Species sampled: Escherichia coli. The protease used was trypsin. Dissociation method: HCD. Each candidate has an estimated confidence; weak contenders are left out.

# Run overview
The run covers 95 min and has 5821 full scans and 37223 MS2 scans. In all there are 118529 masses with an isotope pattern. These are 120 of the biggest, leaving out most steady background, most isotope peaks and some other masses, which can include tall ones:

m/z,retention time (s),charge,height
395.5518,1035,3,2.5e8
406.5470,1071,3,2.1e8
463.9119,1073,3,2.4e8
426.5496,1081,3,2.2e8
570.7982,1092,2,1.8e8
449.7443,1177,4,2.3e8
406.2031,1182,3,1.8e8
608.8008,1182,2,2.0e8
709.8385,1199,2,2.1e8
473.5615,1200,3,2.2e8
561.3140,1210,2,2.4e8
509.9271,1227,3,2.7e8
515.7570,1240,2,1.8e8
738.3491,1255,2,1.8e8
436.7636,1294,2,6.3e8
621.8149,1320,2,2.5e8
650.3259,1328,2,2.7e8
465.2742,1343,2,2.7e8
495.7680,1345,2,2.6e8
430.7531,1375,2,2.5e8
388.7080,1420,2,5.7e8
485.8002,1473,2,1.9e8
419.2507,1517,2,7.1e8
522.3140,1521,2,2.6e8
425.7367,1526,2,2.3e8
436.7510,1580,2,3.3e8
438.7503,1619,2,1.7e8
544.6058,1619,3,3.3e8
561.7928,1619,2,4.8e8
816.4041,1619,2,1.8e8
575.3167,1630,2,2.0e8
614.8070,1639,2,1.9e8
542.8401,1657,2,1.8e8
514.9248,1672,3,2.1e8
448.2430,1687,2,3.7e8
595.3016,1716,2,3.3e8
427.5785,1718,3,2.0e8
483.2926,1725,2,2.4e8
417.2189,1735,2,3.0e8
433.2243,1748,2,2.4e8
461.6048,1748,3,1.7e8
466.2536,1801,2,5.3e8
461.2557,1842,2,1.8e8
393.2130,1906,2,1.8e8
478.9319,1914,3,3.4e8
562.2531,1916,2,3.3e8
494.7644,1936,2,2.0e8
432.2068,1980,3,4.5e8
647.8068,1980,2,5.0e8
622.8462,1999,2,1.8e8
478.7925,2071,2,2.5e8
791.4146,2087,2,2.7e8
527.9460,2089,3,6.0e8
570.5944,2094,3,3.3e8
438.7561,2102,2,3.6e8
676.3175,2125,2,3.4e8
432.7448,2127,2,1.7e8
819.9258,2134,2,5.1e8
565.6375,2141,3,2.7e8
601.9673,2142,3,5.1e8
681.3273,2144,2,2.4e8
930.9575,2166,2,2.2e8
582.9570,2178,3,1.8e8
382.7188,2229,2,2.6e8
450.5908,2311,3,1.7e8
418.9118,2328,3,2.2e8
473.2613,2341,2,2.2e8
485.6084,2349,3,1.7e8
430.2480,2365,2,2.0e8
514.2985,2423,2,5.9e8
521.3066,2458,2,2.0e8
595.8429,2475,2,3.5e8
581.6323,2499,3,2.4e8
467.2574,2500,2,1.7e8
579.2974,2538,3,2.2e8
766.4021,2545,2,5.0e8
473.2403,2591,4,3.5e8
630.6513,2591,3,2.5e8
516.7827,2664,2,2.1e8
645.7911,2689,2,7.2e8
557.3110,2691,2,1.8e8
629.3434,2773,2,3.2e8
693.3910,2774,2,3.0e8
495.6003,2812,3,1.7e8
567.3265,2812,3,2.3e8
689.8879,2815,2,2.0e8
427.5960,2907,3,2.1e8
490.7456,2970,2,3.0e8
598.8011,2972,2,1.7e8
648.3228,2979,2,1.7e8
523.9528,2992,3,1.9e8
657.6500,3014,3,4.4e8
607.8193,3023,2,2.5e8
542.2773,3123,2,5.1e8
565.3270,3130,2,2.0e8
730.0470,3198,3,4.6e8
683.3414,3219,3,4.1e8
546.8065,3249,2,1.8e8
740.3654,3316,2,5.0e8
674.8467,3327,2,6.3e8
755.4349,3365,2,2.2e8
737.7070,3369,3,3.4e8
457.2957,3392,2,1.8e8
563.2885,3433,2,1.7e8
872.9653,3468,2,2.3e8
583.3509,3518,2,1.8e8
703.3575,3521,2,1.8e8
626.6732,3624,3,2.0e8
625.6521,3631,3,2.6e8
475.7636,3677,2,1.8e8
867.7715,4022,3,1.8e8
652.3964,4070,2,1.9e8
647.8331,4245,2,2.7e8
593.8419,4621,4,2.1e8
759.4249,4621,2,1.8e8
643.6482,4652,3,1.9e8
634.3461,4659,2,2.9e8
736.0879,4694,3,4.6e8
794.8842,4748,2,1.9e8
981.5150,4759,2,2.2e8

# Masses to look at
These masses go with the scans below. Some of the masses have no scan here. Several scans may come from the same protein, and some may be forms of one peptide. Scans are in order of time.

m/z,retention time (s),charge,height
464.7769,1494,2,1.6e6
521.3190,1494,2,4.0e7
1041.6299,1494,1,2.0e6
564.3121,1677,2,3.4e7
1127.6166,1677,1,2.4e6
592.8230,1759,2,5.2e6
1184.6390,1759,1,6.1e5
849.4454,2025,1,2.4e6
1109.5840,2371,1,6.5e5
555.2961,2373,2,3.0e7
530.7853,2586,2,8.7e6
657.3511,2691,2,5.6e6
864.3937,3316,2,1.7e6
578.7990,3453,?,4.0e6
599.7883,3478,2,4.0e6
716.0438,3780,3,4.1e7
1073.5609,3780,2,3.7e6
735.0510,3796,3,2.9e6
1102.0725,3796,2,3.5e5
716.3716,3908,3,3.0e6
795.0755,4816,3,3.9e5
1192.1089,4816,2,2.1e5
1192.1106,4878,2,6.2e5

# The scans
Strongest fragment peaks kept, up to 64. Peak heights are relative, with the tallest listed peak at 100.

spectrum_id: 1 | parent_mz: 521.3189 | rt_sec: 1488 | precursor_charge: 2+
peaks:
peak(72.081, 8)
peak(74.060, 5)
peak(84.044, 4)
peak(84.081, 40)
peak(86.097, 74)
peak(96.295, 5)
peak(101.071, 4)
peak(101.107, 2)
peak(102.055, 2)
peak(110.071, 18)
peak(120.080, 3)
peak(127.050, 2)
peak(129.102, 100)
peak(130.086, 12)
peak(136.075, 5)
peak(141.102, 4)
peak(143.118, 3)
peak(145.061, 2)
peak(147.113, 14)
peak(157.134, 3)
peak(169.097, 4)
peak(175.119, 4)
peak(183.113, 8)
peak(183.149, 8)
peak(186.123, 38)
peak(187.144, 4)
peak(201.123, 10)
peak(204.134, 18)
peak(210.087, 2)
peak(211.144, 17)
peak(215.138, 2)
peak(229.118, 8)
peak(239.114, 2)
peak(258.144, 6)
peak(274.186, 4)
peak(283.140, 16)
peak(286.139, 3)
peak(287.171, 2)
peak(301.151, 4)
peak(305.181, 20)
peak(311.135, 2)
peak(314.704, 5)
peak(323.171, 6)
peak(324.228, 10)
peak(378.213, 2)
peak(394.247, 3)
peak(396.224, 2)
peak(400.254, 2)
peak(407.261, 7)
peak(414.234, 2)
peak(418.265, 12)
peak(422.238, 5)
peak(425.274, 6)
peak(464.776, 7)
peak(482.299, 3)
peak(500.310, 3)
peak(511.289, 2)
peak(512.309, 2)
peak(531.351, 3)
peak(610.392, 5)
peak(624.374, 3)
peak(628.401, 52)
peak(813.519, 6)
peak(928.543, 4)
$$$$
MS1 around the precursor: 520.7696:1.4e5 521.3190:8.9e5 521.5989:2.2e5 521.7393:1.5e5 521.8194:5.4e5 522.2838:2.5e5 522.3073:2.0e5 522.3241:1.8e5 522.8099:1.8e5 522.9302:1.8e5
Interpretation: LDGKPLLTGK, very high, 99%
From: Glutaredoxin 2 (grxB, P0AC61)
Assignments:
- immonium T, 74.060
- immonium K-NH3, 84.081
- immonium L/I, 86.097
- immonium K, 101.107
- y1-H2O, 129.102
- y1-NH3, 130.086
- y1, 147.113
- int(PL-CO), 183.149
- y2-H2O, 186.123
- int(LT-CO), 187.144
- a2, 201.123
- y2, 204.134
- int(PL), 211.144
- int(LT), 215.138
- b2, 229.118
- a3, 258.144
- b3, 286.139
- y3-H2O, 287.171
- int(DGK), 301.151
- y3, 305.181
- y6^2, 314.704
- int(PLL), 324.228
- b4-H2O, 396.224
- y4-H2O, 400.254
- y8^2, 407.261
- b4, 414.234
- y4, 418.265
- int(PLLT), 425.274
- y9^2, 464.776
- int(PLLTG), 482.299
- b5, 511.289
- prec-H2O^2, 512.309
- y5, 531.351
- y6-H2O, 610.392
- b6, 624.374
- y6, 628.401
- y8, 813.519
- y9, 928.543

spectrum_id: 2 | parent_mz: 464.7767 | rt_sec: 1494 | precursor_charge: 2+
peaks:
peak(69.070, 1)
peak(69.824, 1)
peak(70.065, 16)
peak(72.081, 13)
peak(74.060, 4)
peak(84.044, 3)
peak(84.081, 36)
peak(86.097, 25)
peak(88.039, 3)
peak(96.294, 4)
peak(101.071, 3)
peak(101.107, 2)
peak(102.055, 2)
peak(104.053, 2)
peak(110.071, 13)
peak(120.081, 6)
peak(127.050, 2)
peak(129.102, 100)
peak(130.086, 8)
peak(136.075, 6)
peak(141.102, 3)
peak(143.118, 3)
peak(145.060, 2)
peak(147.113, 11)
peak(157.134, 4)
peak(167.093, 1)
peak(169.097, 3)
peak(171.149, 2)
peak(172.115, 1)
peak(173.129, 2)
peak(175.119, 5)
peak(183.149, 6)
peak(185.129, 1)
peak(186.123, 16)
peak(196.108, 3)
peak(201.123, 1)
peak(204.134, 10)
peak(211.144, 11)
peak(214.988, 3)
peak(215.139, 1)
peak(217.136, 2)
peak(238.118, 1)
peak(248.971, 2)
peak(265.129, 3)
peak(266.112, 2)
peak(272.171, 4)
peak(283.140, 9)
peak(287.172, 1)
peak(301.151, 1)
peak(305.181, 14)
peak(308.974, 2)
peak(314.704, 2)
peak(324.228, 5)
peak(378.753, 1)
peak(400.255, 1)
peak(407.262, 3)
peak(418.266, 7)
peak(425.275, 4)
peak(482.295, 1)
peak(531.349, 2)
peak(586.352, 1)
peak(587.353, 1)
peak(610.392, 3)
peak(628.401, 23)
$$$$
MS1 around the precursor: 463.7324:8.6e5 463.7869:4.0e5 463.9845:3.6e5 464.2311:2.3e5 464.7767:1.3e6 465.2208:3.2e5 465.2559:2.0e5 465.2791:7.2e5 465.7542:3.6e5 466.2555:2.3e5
Against scan 1, this peptide measures about 113.08 Da lighter. The two peak together, so the shorter may have broken off the longer in the ion source. Shared peaks include that scan's y1, y2, y3, y4, y5, y6, y6^2 and y8^2. Moved by the same mass: scan 1's b4 to 301.151 (b3 here).
Interpretation: DGKPLLTGK, very high, 99%
From: Glutaredoxin 2 (grxB, P0AC61)
Assignments:
- immonium P, 70.065
- immonium T, 74.060
- immonium K-NH3, 84.081
- immonium L/I, 86.097
- a1, 88.039
- immonium K, 101.107
- y1-H2O, 129.102
- y1-NH3, 130.086
- a2, 145.060
- y1, 147.113
- y2-H2O, 186.123
- y4-NH3^2, 201.123
- y2, 204.134
- b3-H2O, 283.140
- y3-H2O, 287.172
- b3, 301.151
- y3, 305.181
- y6^2, 314.704
- int(PLL), 324.228
- y7^2, 378.753
- y4-H2O, 400.255
- y8^2, 407.262
- y4, 418.266
- int(PLLT), 425.275
- int(PLLTG), 482.295
- y5, 531.349
- y6-H2O, 610.392
- y6, 628.401

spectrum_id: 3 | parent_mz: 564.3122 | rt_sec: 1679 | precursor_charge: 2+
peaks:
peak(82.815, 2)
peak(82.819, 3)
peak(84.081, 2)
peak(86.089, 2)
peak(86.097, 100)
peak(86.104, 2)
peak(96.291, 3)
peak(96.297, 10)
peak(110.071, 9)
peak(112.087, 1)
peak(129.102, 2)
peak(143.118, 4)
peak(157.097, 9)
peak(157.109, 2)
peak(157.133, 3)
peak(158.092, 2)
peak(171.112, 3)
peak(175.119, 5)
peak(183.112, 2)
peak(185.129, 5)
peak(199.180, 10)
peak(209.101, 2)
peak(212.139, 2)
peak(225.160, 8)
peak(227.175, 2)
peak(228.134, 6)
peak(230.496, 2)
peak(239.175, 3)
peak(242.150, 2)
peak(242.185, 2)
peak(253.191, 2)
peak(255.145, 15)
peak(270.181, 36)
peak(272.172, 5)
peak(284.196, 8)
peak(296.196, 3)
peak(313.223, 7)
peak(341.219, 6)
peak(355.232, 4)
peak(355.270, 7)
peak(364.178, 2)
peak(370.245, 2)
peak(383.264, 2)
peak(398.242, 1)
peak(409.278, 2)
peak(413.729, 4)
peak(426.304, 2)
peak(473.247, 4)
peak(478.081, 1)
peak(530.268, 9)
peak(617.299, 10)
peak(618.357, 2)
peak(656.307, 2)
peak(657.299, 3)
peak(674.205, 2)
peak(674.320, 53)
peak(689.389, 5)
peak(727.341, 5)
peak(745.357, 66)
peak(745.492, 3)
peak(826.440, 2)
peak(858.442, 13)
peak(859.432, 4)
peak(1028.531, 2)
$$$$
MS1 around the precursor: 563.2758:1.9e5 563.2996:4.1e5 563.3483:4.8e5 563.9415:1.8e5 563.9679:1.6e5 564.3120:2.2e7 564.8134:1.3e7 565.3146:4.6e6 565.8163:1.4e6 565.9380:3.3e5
Interpretation: VGLIAGSGGGSPR, very high, 99%
From: 3-oxoacyl-[acyl-carrier-protein] synthase 1 (fabB, P0A953)
Assignments:
- immonium L/I, 86.097
- immonium R-NH3, 112.087
- a2, 129.102
- int(GL-CO), 143.118
- b2, 157.097
- y1-H2O, 157.109
- int(IA-CO), 157.133
- y1-NH3, 158.092
- int(GL), 171.112
- y1, 175.119
- int(IA), 185.129
- int(LI-CO), 199.180
- int(LI), 227.175
- int(IAG), 242.150
- a3, 242.185
- y2-NH3, 255.145
- b3, 270.181
- y2, 272.172
- int(GLI), 284.196
- int(GLIA), 355.232
- a4, 355.270
- y9-H2O^2, 364.178
- b4, 383.264
- y5, 473.247
- y6, 530.268
- y7, 617.299
- y8-H2O, 656.307
- y8-NH3, 657.299
- y8, 674.320
- y9-H2O, 727.341
- y9, 745.357
- y10, 858.442

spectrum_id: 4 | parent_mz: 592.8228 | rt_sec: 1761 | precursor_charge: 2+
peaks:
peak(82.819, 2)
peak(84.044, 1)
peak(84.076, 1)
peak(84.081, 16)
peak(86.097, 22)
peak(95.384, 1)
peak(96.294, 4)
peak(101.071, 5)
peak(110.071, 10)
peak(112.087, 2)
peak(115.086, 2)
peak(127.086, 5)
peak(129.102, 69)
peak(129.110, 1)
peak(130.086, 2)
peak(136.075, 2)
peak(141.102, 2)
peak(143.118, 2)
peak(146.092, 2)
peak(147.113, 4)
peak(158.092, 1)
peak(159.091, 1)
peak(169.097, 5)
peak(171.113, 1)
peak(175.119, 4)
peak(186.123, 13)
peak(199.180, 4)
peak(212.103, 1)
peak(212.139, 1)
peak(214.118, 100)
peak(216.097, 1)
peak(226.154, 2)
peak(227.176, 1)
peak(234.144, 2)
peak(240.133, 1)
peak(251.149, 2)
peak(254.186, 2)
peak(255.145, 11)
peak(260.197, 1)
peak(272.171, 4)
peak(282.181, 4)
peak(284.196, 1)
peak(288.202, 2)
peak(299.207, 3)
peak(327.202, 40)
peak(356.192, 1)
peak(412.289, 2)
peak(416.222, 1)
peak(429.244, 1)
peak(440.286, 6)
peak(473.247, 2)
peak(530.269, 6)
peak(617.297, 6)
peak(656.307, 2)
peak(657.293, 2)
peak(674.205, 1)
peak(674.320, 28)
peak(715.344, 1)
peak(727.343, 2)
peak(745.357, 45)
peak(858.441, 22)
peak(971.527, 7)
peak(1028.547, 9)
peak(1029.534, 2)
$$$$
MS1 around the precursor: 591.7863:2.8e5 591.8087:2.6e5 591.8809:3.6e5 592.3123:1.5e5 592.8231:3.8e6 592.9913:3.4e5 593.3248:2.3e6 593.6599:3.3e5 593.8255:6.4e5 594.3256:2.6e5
Compared with scan 3, the neutral mass is about 57.02 Da heavier. Shared peaks include scan 3's y1, y2, y5, y6, y7, y8, y9 and y10. Shifted by that mass: that scan's b2 to 214.118, b3 to 327.202, b4 to 440.286.
Interpretation: (+57.02)-VGLIAGSGGGSPR, high, 90%
From: 3-oxoacyl-[acyl-carrier-protein] synthase 1 (fabB, P0A953)
Assignments:
- immonium L/I, 86.097
- immonium R-NH3, 112.087
- a1, 129.102
- int(GL-CO), 143.118
- y1-NH3, 158.092
- int(GL), 171.113
- y1, 175.119
- a2, 186.123
- int(LI-CO), 199.180
- b2, 214.118
- int(AGS), 216.097
- int(LI), 227.176
- y2-NH3, 255.145
- y2, 272.171
- int(GLI), 284.196
- a3, 299.207
- b3, 327.202
- a4, 412.289
- y4, 416.222
- b4, 440.286
- y5, 473.247
- y6, 530.269
- y7, 617.297
- y8-H2O, 656.307
- y8-NH3, 657.293
- y8, 674.320
- y9-H2O, 727.343
- y9, 745.357
- y10, 858.441
- y11, 971.527
- y12, 1028.547

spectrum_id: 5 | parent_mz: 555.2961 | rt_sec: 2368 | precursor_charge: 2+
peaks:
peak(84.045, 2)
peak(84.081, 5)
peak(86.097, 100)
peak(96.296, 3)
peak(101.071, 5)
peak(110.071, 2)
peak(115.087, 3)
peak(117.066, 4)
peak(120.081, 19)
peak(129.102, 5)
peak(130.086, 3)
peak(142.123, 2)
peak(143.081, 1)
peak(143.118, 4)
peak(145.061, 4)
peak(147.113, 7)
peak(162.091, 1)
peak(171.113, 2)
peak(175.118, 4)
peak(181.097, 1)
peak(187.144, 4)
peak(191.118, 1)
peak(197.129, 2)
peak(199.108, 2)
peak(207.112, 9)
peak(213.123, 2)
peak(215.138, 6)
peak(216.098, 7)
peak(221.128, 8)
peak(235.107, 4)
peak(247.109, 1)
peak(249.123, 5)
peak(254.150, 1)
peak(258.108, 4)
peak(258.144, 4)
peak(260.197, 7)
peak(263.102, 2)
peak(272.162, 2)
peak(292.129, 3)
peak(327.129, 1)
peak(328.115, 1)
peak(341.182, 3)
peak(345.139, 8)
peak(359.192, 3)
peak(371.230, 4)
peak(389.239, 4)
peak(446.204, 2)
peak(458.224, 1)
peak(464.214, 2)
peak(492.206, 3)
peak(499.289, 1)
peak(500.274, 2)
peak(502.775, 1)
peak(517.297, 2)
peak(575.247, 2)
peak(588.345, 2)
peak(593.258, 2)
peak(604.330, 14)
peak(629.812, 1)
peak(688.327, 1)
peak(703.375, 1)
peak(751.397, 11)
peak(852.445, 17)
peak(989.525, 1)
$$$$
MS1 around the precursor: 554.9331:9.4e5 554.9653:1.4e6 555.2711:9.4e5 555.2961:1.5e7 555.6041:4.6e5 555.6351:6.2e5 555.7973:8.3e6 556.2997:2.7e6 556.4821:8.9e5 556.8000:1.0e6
Interpretation: SGITFSQELK, very high, 99%
From: 3-oxoacyl-[acyl-carrier-protein] synthase 1 (fabB, P0A953)
Assignments:
- immonium E-H2O, 84.045
- immonium K-NH3, 84.081
- immonium L/I, 86.097
- immonium Q, 101.071
- a2, 117.066
- immonium F, 120.081
- y1-H2O, 129.102
- y1-NH3, 130.086
- int(GI-CO), 143.118
- b2, 145.061
- y1, 147.113
- int(GI), 171.113
- int(IT-CO), 187.144
- int(IT-H2O), 197.129
- int(FS-CO), 207.112
- int(IT), 215.138
- int(SQ), 216.098
- int(TF-CO), 221.128
- int(FS), 235.107
- int(TF), 249.123
- int(GIT-H2O), 254.150
- int(QE), 258.108
- b3, 258.144
- y2, 260.197
- int(GIT), 272.162
- int(SQE-H2O), 327.129
- b4-H2O, 341.182
- int(SQE), 345.139
- b4, 359.192
- y3-H2O, 371.230
- y3, 389.239
- int(SQEL), 458.224
- int(TFSQ), 464.214
- int(FSQE), 492.206
- y4-H2O, 499.289
- y4-NH3, 500.274
- y9-H2O^2, 502.775
- y4, 517.297
- y5, 604.330
- y6, 751.397
- y7, 852.445

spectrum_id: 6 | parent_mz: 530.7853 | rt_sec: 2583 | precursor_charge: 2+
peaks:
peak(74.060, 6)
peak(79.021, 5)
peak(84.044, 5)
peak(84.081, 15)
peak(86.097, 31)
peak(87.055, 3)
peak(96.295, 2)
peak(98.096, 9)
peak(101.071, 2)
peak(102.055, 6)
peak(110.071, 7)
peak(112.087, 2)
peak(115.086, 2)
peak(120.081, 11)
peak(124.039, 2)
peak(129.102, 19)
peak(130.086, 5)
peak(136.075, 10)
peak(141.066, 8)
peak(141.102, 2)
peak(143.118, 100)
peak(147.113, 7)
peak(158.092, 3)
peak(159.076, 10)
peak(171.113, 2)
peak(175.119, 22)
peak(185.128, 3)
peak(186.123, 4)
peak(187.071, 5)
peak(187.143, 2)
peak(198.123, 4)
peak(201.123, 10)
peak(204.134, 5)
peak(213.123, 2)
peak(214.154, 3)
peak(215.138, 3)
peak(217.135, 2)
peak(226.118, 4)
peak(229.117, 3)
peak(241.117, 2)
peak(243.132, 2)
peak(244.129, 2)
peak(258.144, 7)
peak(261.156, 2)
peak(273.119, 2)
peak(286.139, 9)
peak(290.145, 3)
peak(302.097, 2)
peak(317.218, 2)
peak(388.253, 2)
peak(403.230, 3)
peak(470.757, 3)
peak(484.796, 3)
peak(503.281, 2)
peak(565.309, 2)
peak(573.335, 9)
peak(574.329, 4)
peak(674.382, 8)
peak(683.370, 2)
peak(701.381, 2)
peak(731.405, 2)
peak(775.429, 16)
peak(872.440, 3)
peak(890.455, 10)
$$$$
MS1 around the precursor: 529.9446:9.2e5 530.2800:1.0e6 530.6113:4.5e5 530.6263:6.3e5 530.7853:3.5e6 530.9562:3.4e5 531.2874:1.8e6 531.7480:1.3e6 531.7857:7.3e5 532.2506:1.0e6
Interpretation: (+57.02)-LDTTGLIDR, high, 85%; alternatively other, very low, 15%
From: 3-oxoacyl-[acyl-carrier-protein] synthase 1 (fabB, P0A953)
Assignments:
- immonium T, 74.060
- immonium L/I, 86.097
- immonium R-NH3, 112.087
- int(TG-H2O), 141.066
- a1, 143.118
- y1-NH3, 158.092
- int(TG), 159.076
- b1, 171.113
- y1, 175.119
- int(ID-CO), 201.123
- int(ID), 229.117
- a2, 258.144
- y2-NH3, 273.119
- b2, 286.139
- y2, 290.145
- y3, 403.230
- y5, 573.335
- y6, 674.382
- y7, 775.429
- y8-H2O, 872.440
- y8, 890.455

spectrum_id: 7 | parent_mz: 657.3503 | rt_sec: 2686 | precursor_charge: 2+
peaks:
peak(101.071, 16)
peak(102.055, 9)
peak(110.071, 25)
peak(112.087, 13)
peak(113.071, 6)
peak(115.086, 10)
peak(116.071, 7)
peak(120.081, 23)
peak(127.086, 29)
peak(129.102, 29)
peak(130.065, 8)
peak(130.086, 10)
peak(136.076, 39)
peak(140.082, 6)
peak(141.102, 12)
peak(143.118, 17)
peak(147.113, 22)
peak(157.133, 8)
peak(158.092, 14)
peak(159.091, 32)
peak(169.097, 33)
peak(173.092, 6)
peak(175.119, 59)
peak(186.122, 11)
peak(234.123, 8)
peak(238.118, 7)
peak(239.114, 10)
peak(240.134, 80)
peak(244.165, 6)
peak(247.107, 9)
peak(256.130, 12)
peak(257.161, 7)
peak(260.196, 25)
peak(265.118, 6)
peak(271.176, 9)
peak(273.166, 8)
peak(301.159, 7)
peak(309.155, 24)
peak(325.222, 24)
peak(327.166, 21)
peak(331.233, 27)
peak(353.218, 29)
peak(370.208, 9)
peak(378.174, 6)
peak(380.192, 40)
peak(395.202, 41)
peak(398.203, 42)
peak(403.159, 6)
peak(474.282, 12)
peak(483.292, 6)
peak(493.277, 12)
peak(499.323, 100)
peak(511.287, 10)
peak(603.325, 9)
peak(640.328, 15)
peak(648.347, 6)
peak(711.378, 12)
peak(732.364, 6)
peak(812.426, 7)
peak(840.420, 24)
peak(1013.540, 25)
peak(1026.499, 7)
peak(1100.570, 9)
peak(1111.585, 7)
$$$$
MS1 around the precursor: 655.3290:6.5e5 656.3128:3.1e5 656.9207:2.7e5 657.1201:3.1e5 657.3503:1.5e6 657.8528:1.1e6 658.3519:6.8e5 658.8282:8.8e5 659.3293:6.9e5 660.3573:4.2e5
Interpretation: (+57.02)-RSPAIEEWLR, high, 85%; alternatively other, very low, 15%
From: Glutaredoxin 2 (grxB, P0AC61)
Assignments:
- immonium E, 102.055
- immonium R-NH3, 112.087
- y1-NH3, 158.092
- immonium W, 159.091
- y1, 175.119
- int(SPA-H2O), 238.118
- int(SPA), 256.130
- y2-NH3, 271.176
- a2, 273.166
- b2, 301.159
- y3, 474.282
- y4, 603.325
- prec-H2O^2, 648.347
- b6, 711.378
- y5, 732.364
- a7, 812.426
- b7, 840.420
- y8, 1013.540
- b8, 1026.499
- y9, 1100.570

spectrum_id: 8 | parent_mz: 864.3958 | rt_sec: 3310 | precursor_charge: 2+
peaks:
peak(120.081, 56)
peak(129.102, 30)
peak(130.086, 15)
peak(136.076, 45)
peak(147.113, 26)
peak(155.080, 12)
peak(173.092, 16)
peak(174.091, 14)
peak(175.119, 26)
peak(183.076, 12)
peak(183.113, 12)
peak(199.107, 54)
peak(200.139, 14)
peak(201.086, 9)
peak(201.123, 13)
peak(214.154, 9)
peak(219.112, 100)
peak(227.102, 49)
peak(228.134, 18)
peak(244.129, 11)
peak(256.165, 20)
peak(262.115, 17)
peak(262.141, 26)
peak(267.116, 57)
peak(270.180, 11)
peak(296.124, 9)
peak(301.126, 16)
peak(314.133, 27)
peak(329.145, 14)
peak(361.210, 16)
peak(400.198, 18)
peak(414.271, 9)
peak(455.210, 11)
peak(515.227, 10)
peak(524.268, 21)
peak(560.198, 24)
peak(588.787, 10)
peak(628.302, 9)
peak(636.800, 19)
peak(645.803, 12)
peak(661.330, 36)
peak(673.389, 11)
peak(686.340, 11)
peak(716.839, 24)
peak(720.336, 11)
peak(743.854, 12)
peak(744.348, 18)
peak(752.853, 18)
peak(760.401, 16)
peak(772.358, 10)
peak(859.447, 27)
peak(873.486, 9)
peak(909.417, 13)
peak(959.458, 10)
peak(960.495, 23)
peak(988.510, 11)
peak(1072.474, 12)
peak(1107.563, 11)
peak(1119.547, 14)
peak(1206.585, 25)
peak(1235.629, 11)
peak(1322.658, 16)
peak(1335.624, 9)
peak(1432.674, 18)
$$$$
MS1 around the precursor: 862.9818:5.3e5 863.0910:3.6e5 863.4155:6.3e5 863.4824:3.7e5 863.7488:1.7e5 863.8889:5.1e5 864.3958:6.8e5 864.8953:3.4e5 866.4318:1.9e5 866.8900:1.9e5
Interpretation: YMPESMDIVHYVDK at M+1, very high, 99%
From: Glutaredoxin 2 (grxB, P0AC61)
Assignments:
- y1-H2O, 129.102
- y1-NH3, 130.086
- immonium Y, 136.076
- y1, 147.113
- y2-H2O, 244.129
- y2, 262.141
- a2, 267.116
- int(PES-H2O), 296.124
- int(PES), 314.133
- y3, 361.210
- int(VHY), 400.198
- int(HYVD), 515.227
- y4, 524.268
- int(PESMD), 560.198
- y5, 661.330
- y12^2, 716.839
- y6, 760.401
- y7, 873.486
- y8, 988.510
- y9, 1119.547
- y10, 1206.585
- y11, 1335.624
- y12, 1432.674

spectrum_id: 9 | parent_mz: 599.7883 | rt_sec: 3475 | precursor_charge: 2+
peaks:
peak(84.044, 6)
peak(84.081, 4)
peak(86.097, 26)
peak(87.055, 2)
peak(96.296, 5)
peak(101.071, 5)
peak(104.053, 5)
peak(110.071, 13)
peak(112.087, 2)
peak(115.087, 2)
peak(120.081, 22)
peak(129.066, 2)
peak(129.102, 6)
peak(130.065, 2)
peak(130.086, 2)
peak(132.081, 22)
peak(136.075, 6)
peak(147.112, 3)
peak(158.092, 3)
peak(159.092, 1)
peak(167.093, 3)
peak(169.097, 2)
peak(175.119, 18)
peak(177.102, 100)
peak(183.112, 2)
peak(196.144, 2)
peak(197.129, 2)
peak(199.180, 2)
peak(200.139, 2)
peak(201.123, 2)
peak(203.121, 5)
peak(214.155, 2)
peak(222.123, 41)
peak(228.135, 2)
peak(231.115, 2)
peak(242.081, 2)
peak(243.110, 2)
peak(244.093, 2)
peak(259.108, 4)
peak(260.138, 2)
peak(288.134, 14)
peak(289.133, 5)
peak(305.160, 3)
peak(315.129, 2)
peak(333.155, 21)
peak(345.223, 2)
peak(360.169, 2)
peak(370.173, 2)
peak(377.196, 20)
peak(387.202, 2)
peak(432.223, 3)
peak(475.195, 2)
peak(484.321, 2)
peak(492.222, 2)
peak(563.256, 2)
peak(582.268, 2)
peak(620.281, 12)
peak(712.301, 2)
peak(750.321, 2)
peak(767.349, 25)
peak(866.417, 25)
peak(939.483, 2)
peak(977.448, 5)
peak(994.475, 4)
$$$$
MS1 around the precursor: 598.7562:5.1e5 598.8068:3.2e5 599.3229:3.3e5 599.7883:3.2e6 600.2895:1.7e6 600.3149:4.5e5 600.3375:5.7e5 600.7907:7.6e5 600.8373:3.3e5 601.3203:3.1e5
Interpretation: (+57.02)-FQVFGADAMR, high, 90%
From: 3-oxoacyl-[acyl-carrier-protein] synthase 1 (fabB, P0A953)
Assignments:
- immonium Q-NH3, 84.044
- immonium Q, 101.071
- immonium M, 104.053
- immonium R-NH3, 112.087
- immonium F, 120.081
- int(GA), 129.066
- y1-NH3, 158.092
- y1, 175.119
- a1, 177.102
- int(QV-CO), 200.139
- int(QV), 228.135
- int(GAD), 244.093
- y2-NH3, 289.133
- a2, 305.160
- int(GADA), 315.129
- b2, 333.155
- y3-NH3, 360.169
- y3, 377.196
- b3, 432.223
- y4-NH3, 475.195
- y4, 492.222
- y5, 563.256
- y6, 620.281
- y7-NH3, 750.321
- y7, 767.349
- y8, 866.417
- y9-NH3, 977.448
- y9, 994.475

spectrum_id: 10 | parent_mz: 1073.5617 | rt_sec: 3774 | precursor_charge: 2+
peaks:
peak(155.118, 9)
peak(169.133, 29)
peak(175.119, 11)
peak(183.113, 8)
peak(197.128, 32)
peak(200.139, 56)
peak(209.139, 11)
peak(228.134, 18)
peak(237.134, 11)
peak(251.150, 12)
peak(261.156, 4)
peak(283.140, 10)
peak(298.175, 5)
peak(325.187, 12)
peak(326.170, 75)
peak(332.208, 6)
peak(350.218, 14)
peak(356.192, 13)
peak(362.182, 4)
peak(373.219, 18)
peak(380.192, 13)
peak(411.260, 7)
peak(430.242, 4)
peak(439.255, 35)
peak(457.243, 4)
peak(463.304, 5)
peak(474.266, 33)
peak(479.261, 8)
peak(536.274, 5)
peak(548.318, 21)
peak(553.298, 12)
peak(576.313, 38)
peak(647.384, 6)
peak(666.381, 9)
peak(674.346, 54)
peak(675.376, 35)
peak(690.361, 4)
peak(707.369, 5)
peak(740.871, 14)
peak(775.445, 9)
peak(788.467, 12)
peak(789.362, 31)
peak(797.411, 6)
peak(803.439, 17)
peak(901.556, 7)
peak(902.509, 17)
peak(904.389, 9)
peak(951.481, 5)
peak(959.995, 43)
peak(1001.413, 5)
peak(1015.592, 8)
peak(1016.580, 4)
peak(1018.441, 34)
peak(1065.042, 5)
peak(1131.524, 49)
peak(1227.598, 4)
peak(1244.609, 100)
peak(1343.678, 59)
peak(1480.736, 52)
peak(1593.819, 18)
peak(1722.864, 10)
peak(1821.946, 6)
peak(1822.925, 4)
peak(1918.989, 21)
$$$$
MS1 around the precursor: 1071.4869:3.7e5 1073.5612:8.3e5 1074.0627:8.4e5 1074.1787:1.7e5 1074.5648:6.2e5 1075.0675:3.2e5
Interpretation: NIPVELHVLLNDDAETPTR, very high, 99%
From: Glutaredoxin 2 (grxB, P0AC61)
Assignments:
- int(PV-CO), 169.133
- y1, 175.119
- int(PV), 197.128
- a2, 200.139
- int(HV-CO), 209.139
- b2, 228.134
- int(HV), 237.134
- int(LH), 251.150
- b3, 325.187
- int(PVE), 326.170
- int(LHV), 350.218
- y3-NH3, 356.192
- int(ELH-H2O), 362.182
- y3, 373.219
- int(ELH), 380.192
- int(IPVE), 439.255
- y4-NH3, 457.243
- int(LHVL), 463.304
- y4, 474.266
- int(VELH), 479.261
- b5-NH3, 536.274
- b5, 553.298
- int(PVELH), 576.313
- b6, 666.381
- y6, 674.346
- y13^2, 740.871
- a7, 775.445
- y14^2, 797.411
- b7, 803.439
- b8, 902.509
- y17-NH3^2, 951.481
- y17^2, 959.995
- y9-NH3, 1001.413
- b9, 1015.592
- y9, 1018.441
- prec-NH3^2, 1065.042
- y10, 1131.524
- y11, 1244.609
- y12, 1343.678
- y13, 1480.736
- y14, 1593.819
- y15, 1722.864
- y16, 1821.946
- y17, 1918.989

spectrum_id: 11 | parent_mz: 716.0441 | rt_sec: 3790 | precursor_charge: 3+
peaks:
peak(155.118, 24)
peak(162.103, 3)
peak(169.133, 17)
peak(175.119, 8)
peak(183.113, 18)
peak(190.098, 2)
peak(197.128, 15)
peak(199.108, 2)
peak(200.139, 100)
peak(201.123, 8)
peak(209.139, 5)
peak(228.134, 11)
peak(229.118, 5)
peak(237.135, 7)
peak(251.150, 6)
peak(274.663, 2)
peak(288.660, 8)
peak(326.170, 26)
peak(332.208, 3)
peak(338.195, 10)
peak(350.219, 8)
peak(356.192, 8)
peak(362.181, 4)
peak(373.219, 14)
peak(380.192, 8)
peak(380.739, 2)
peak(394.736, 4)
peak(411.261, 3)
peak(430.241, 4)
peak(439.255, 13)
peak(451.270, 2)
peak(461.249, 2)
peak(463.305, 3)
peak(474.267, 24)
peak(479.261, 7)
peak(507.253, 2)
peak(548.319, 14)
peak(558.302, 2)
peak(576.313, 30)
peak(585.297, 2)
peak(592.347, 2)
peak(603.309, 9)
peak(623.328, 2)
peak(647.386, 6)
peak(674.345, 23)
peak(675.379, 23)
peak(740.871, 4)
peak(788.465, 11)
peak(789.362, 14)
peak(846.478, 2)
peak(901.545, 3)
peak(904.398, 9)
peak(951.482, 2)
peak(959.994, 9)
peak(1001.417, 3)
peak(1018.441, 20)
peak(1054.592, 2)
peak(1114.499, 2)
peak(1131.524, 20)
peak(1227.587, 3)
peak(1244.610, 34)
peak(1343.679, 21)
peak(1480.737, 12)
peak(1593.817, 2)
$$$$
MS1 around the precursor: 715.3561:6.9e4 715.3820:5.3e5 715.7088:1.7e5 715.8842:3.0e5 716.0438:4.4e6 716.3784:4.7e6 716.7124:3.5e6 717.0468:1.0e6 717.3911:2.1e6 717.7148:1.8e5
Same neutral mass as scan 10, at another charge and at about the same time. The peaks in common include scan 10's y9, y10, y11, y12, y13, y13^2, y14 and y17^2.
Interpretation: NIPVELHVLLNDDAETPTR, very high, 99%
From: Glutaredoxin 2 (grxB, P0AC61)
Assignments:
- int(PV-CO), 169.133
- y1, 175.119
- int(PV), 197.128
- int(TP), 199.108
- a2, 200.139
- int(VE-CO), 201.123
- int(HV-CO), 209.139
- b2, 228.134
- int(VE), 229.118
- int(HV), 237.135
- int(LH), 251.150
- int(PVE), 326.170
- int(LHV), 350.219
- y3-NH3, 356.192
- int(ELH-H2O), 362.181
- y3, 373.219
- int(ELH), 380.192
- int(IPVE), 439.255
- int(LHVL), 463.305
- y4, 474.267
- int(VELH), 479.261
- int(PVELH), 576.313
- y5-H2O, 585.297
- y5, 603.309
- y6, 674.345
- int(PVELHV), 675.379
- y13^2, 740.871
- y8, 904.398
- y17-NH3^2, 951.482
- y17^2, 959.994
- y9-NH3, 1001.417
- y9, 1018.441
- y10-NH3, 1114.499
- y10, 1131.524
- y11-NH3, 1227.587
- y11, 1244.610
- y12, 1343.679
- y13, 1480.737
- y14, 1593.817

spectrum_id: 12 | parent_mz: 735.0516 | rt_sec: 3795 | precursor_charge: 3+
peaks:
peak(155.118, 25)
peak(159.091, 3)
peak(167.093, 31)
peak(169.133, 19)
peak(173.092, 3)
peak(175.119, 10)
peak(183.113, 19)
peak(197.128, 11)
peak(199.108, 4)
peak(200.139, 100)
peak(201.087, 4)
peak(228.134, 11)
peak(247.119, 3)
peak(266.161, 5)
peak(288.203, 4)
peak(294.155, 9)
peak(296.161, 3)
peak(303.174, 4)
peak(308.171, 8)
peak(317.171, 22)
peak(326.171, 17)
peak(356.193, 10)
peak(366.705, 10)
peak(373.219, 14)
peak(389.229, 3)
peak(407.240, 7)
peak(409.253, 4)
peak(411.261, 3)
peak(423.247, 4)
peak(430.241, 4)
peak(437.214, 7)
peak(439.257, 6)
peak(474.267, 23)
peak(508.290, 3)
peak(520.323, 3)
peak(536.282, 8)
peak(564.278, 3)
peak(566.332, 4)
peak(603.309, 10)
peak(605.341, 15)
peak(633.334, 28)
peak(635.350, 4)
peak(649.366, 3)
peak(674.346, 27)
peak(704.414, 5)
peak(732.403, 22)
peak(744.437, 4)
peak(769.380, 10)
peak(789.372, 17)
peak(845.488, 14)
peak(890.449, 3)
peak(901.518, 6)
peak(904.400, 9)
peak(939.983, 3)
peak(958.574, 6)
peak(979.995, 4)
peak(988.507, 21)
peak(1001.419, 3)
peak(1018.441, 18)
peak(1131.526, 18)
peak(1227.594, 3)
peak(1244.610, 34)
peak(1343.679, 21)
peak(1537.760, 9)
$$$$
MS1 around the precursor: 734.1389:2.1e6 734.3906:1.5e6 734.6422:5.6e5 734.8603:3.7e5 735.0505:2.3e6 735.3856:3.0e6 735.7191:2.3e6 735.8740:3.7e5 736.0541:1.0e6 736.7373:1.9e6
Compared with scan 11, the neutral mass is about 57.02 Da heavier. Shared peaks include scan 11's y4, y5, y6, y8, y9, y10, y11 and y12. Moved by the same mass, divided by the ion's charge: scan 11's y13 to 1537.760, y13^2 to 769.380, y17^2 to 988.507.
Interpretation: NIPVELH(+57.02)VLLNDDAETPTR, high, 90%
From: Glutaredoxin 2 (grxB, P0AC61)
Assignments:
- int(PV-CO), 169.133
- int(AE-CO), 173.092
- y1, 175.119
- int(PV), 197.128
- int(TP), 199.108
- a2, 200.139
- int(AE), 201.087
- b2, 228.134
- int(H(+57.02)V-CO), 266.161
- int(H(+57.02)V), 294.155
- int(LH(+57.02)), 308.171
- int(PVE), 326.171
- y3-NH3, 356.193
- y3, 373.219
- int(LH(+57.02)V), 407.240
- int(ELH(+57.02)), 437.214
- int(IPVE), 439.257
- y4, 474.267
- int(LH(+57.02)VL), 520.323
- int(VELH(+57.02)), 536.282
- y5, 603.309
- int(PVELH(+57.02)), 633.334
- y6, 674.346
- int(PVELH(+57.02)V), 732.403
- y13^2, 769.380
- y7, 789.372
- y15^2, 890.449
- y8, 904.400
- y16^2, 939.983
- y17-NH3^2, 979.995
- y17^2, 988.507
- y9-NH3, 1001.419
- y9, 1018.441
- y10, 1131.526
- y11-NH3, 1227.594
- y11, 1244.610
- y12, 1343.679
- y13, 1537.760

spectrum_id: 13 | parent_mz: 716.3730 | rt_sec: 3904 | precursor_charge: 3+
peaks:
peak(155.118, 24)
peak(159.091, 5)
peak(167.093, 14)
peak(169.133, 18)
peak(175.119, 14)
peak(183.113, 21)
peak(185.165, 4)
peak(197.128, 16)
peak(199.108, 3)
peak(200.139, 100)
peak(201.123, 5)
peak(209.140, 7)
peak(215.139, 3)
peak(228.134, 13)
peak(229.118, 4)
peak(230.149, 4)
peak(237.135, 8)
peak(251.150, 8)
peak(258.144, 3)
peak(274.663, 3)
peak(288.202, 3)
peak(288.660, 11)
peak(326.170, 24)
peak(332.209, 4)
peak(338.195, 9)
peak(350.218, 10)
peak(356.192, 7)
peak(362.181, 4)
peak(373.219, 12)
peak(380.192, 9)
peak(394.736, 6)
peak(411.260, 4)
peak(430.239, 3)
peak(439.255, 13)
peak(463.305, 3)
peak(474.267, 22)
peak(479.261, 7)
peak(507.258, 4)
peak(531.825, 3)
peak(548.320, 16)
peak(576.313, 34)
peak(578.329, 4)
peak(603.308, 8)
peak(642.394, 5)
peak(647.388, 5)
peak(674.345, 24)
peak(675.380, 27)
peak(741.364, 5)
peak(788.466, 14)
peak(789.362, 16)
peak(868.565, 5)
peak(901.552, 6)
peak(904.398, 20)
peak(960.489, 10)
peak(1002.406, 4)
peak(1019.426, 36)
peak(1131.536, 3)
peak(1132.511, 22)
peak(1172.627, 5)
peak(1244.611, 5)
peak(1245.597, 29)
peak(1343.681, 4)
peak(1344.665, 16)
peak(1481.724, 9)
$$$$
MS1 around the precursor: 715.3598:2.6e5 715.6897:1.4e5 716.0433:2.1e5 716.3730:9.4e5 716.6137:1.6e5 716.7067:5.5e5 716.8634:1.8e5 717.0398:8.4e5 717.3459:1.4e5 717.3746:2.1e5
Compared with scan 11, this peptide measures about 0.99 Da heavier. Recurring here: that scan's b2, y1, y3, y4, y5, y6 and y8. Moved by the same mass: that scan's y9 to 1019.426, y10 to 1132.511, y11 to 1245.597, y12 to 1344.665, y13 to 1481.724.
Interpretation: NIPVELHVLLN(+0.98)DDAETPTR, very high, 99%
From: Glutaredoxin 2 (grxB, P0AC61)
Assignments:
- int(PV-CO), 169.133
- y1, 175.119
- int(PV), 197.128
- int(TP), 199.108
- a2, 200.139
- int(VE-CO), 201.123
- int(HV-CO), 209.140
- b2, 228.134
- int(VE), 229.118
- int(HV), 237.135
- int(LH), 251.150
- int(PVE), 326.170
- int(LHV), 350.218
- y3-NH3, 356.192
- int(ELH-H2O), 362.181
- y3, 373.219
- int(ELH), 380.192
- int(IPVE), 439.255
- int(LHVL), 463.305
- y4, 474.267
- int(VELH), 479.261
- int(PVELH), 576.313
- y5, 603.308
- y6, 674.345
- int(PVELHV), 675.380
- y13^2, 741.364
- y8, 904.398
- y17^2, 960.489
- y9-NH3, 1002.406
- y9, 1019.426
- y10, 1132.511
- y11, 1245.597
- y12, 1344.665
- y13, 1481.724

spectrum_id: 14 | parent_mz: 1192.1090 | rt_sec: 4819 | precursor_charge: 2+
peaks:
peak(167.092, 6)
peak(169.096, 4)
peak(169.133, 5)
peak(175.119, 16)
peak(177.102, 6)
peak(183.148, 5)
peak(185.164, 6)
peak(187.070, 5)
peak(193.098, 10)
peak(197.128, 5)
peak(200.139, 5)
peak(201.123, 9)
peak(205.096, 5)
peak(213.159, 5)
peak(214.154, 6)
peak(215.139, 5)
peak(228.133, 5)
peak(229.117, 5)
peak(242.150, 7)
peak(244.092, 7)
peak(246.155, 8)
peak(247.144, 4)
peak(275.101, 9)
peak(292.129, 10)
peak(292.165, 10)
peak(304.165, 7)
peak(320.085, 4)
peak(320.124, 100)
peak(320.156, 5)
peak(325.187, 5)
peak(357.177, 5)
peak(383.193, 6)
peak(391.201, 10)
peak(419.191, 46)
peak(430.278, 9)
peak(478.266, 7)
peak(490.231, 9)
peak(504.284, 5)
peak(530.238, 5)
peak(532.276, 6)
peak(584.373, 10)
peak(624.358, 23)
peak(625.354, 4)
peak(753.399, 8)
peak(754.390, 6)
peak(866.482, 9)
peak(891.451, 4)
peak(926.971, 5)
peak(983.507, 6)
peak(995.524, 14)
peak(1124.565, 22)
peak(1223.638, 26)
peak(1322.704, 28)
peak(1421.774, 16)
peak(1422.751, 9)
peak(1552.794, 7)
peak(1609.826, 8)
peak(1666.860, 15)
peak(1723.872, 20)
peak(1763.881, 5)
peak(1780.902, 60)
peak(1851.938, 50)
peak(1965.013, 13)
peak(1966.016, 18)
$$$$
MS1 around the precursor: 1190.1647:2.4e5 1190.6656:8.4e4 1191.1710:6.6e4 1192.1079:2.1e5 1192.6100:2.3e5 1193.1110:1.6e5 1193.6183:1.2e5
Interpretation: DGFVIAGGGGMVVVEELEH(+57.02)ALAR, high, 90%
From: 3-oxoacyl-[acyl-carrier-protein] synthase 1 (fabB, P0A953)
Assignments:
- y1, 175.119
- int(GF-CO), 177.102
- int(VI-CO), 185.164
- int(VE-CO), 201.123
- int(GF), 205.096
- int(VI), 213.159
- int(VE), 229.117
- int(IAG), 242.150
- y2, 246.155
- int(FV), 247.144
- a3, 292.129
- int(GFV), 304.165
- b3, 320.124
- b4, 419.191
- y4, 430.278
- a5, 504.284
- b5, 532.276
- y5, 624.358
- y6, 753.399
- y7, 866.482
- y8, 995.524
- y9, 1124.565
- y10, 1223.638
- y11, 1322.704
- y12, 1421.774
- y13, 1552.794
- y14, 1609.826
- y15, 1666.860
- y16, 1723.872
- y17-NH3, 1763.881
- y17, 1780.902
- y18, 1851.938
- y19, 1965.013
- y19 iso1, 1966.016

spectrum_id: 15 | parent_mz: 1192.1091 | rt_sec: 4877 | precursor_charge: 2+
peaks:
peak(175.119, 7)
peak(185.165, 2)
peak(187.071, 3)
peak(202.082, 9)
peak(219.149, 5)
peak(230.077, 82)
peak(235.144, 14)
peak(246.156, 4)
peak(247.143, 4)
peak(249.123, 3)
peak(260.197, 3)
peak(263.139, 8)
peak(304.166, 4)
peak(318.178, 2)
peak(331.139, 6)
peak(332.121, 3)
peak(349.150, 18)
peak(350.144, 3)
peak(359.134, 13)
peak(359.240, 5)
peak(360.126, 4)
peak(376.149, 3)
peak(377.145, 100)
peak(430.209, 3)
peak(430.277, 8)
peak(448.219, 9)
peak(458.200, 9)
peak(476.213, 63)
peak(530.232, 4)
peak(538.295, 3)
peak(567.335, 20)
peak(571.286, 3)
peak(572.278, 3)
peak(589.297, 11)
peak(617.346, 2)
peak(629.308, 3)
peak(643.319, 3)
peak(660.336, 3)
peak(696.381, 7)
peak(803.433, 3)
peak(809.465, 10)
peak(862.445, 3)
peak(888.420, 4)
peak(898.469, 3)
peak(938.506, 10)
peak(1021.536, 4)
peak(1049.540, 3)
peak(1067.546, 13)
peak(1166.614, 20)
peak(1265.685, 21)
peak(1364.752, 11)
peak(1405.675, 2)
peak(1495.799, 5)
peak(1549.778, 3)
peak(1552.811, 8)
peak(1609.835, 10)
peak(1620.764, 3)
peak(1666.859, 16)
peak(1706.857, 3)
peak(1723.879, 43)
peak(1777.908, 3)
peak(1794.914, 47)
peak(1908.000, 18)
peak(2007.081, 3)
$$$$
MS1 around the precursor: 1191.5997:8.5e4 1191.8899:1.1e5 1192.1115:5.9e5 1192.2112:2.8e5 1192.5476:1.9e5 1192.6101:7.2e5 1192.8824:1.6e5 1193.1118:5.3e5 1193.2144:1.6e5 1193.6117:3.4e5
The same precursor as scan 14. A modification may sit on another residue here, which would move the fragments between the two sites. The peaks in common include scan 14's y1, y2 and y4.
Interpretation: (+57.02)-DGFVIAGGGGMVVVEELEHALAR, low, 60%; alternatively D(+57.02)GFVIAGGGGMVVVEELEHALAR, very low, 10%; alternatively other, very low, 30%
Too few site-determining ions to place the modification firmly.
From: 3-oxoacyl-[acyl-carrier-protein] synthase 1 (fabB, P0A953), if the peptide is right
Assignments, taking the likeliest candidate:
- y1, 175.119
- a2, 202.082
- int(FV-CO), 219.149
- b2, 230.077
- y2, 246.156
- int(FV), 247.143
- int(GFV), 304.166
- a3, 349.150
- b3-H2O, 359.134
- y3, 359.240
- b3, 377.145
- y4, 430.277
- a4, 448.219
- b4-H2O, 458.200
- b4, 476.213
- y5, 567.335
- b5-H2O, 571.286
- b5, 589.297
- b6, 660.336
- y6, 696.381
- y7, 809.465
- y17^2, 862.445
- b10, 888.420
- y8, 938.506
- y9-H2O, 1049.540
- y9, 1067.546
- y10, 1166.614
- y11, 1265.685
- y12, 1364.752
- y13, 1495.799
- y14, 1552.811
- y15, 1609.835
- y16, 1666.859
- y17-NH3, 1706.857
- y17, 1723.879
- y18, 1794.914
- y19, 1908.000
- y20, 2007.081

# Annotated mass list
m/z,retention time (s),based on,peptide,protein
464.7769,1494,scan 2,DGKPLLTGK,grxB
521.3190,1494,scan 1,LDGKPLLTGK,grxB
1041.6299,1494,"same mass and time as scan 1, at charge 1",LDGKPLLTGK,grxB
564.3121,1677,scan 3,VGLIAGSGGGSPR,fabB
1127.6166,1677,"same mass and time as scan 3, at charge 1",VGLIAGSGGGSPR,fabB
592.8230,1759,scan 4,(+57.02)-VGLIAGSGGGSPR,fabB
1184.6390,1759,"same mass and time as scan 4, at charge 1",(+57.02)-VGLIAGSGGGSPR,fabB
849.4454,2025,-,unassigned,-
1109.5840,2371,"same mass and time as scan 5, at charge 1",SGITFSQELK,fabB
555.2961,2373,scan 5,SGITFSQELK,fabB
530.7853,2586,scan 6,(+57.02)-LDTTGLIDR,fabB
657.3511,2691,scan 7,(+57.02)-RSPAIEEWLR,grxB
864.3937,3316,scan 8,YMPESMDIVHYVDK at M+1,grxB
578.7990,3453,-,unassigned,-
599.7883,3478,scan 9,(+57.02)-FQVFGADAMR,fabB
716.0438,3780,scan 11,NIPVELHVLLNDDAETPTR,grxB
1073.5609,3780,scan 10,NIPVELHVLLNDDAETPTR,grxB
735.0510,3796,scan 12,NIPVELH(+57.02)VLLNDDAETPTR,grxB
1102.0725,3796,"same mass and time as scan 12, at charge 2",NIPVELH(+57.02)VLLNDDAETPTR,grxB
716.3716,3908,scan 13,NIPVELHVLLN(+0.98)DDAETPTR,grxB
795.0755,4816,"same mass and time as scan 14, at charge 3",DGFVIAGGGGMVVVEELEH(+57.02)ALAR,fabB
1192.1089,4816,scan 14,DGFVIAGGGGMVVVEELEH(+57.02)ALAR,fabB
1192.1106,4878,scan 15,(+57.02)-DGFVIAGGGGMVVVEELEHALAR (uncertain),"fabB, if the peptide is right"

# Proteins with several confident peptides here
- Scans 1, 2, 7, 8, 10, 11, 12 and 13: 5 peptides of Glutaredoxin 2 (grxB, P0AC61). These scans cover residues 23-41 and 58-91 of its 215 residues.
- Scans 3, 4, 5, 6, 9 and 14: 5 peptides of 3-oxoacyl-[acyl-carrier-protein] synthase 1 (fabB, P0A953). These scans cover residues 31-40, 54-62, 99-121 and 227-249 of its 406 residues. Scan 15 may belong here too.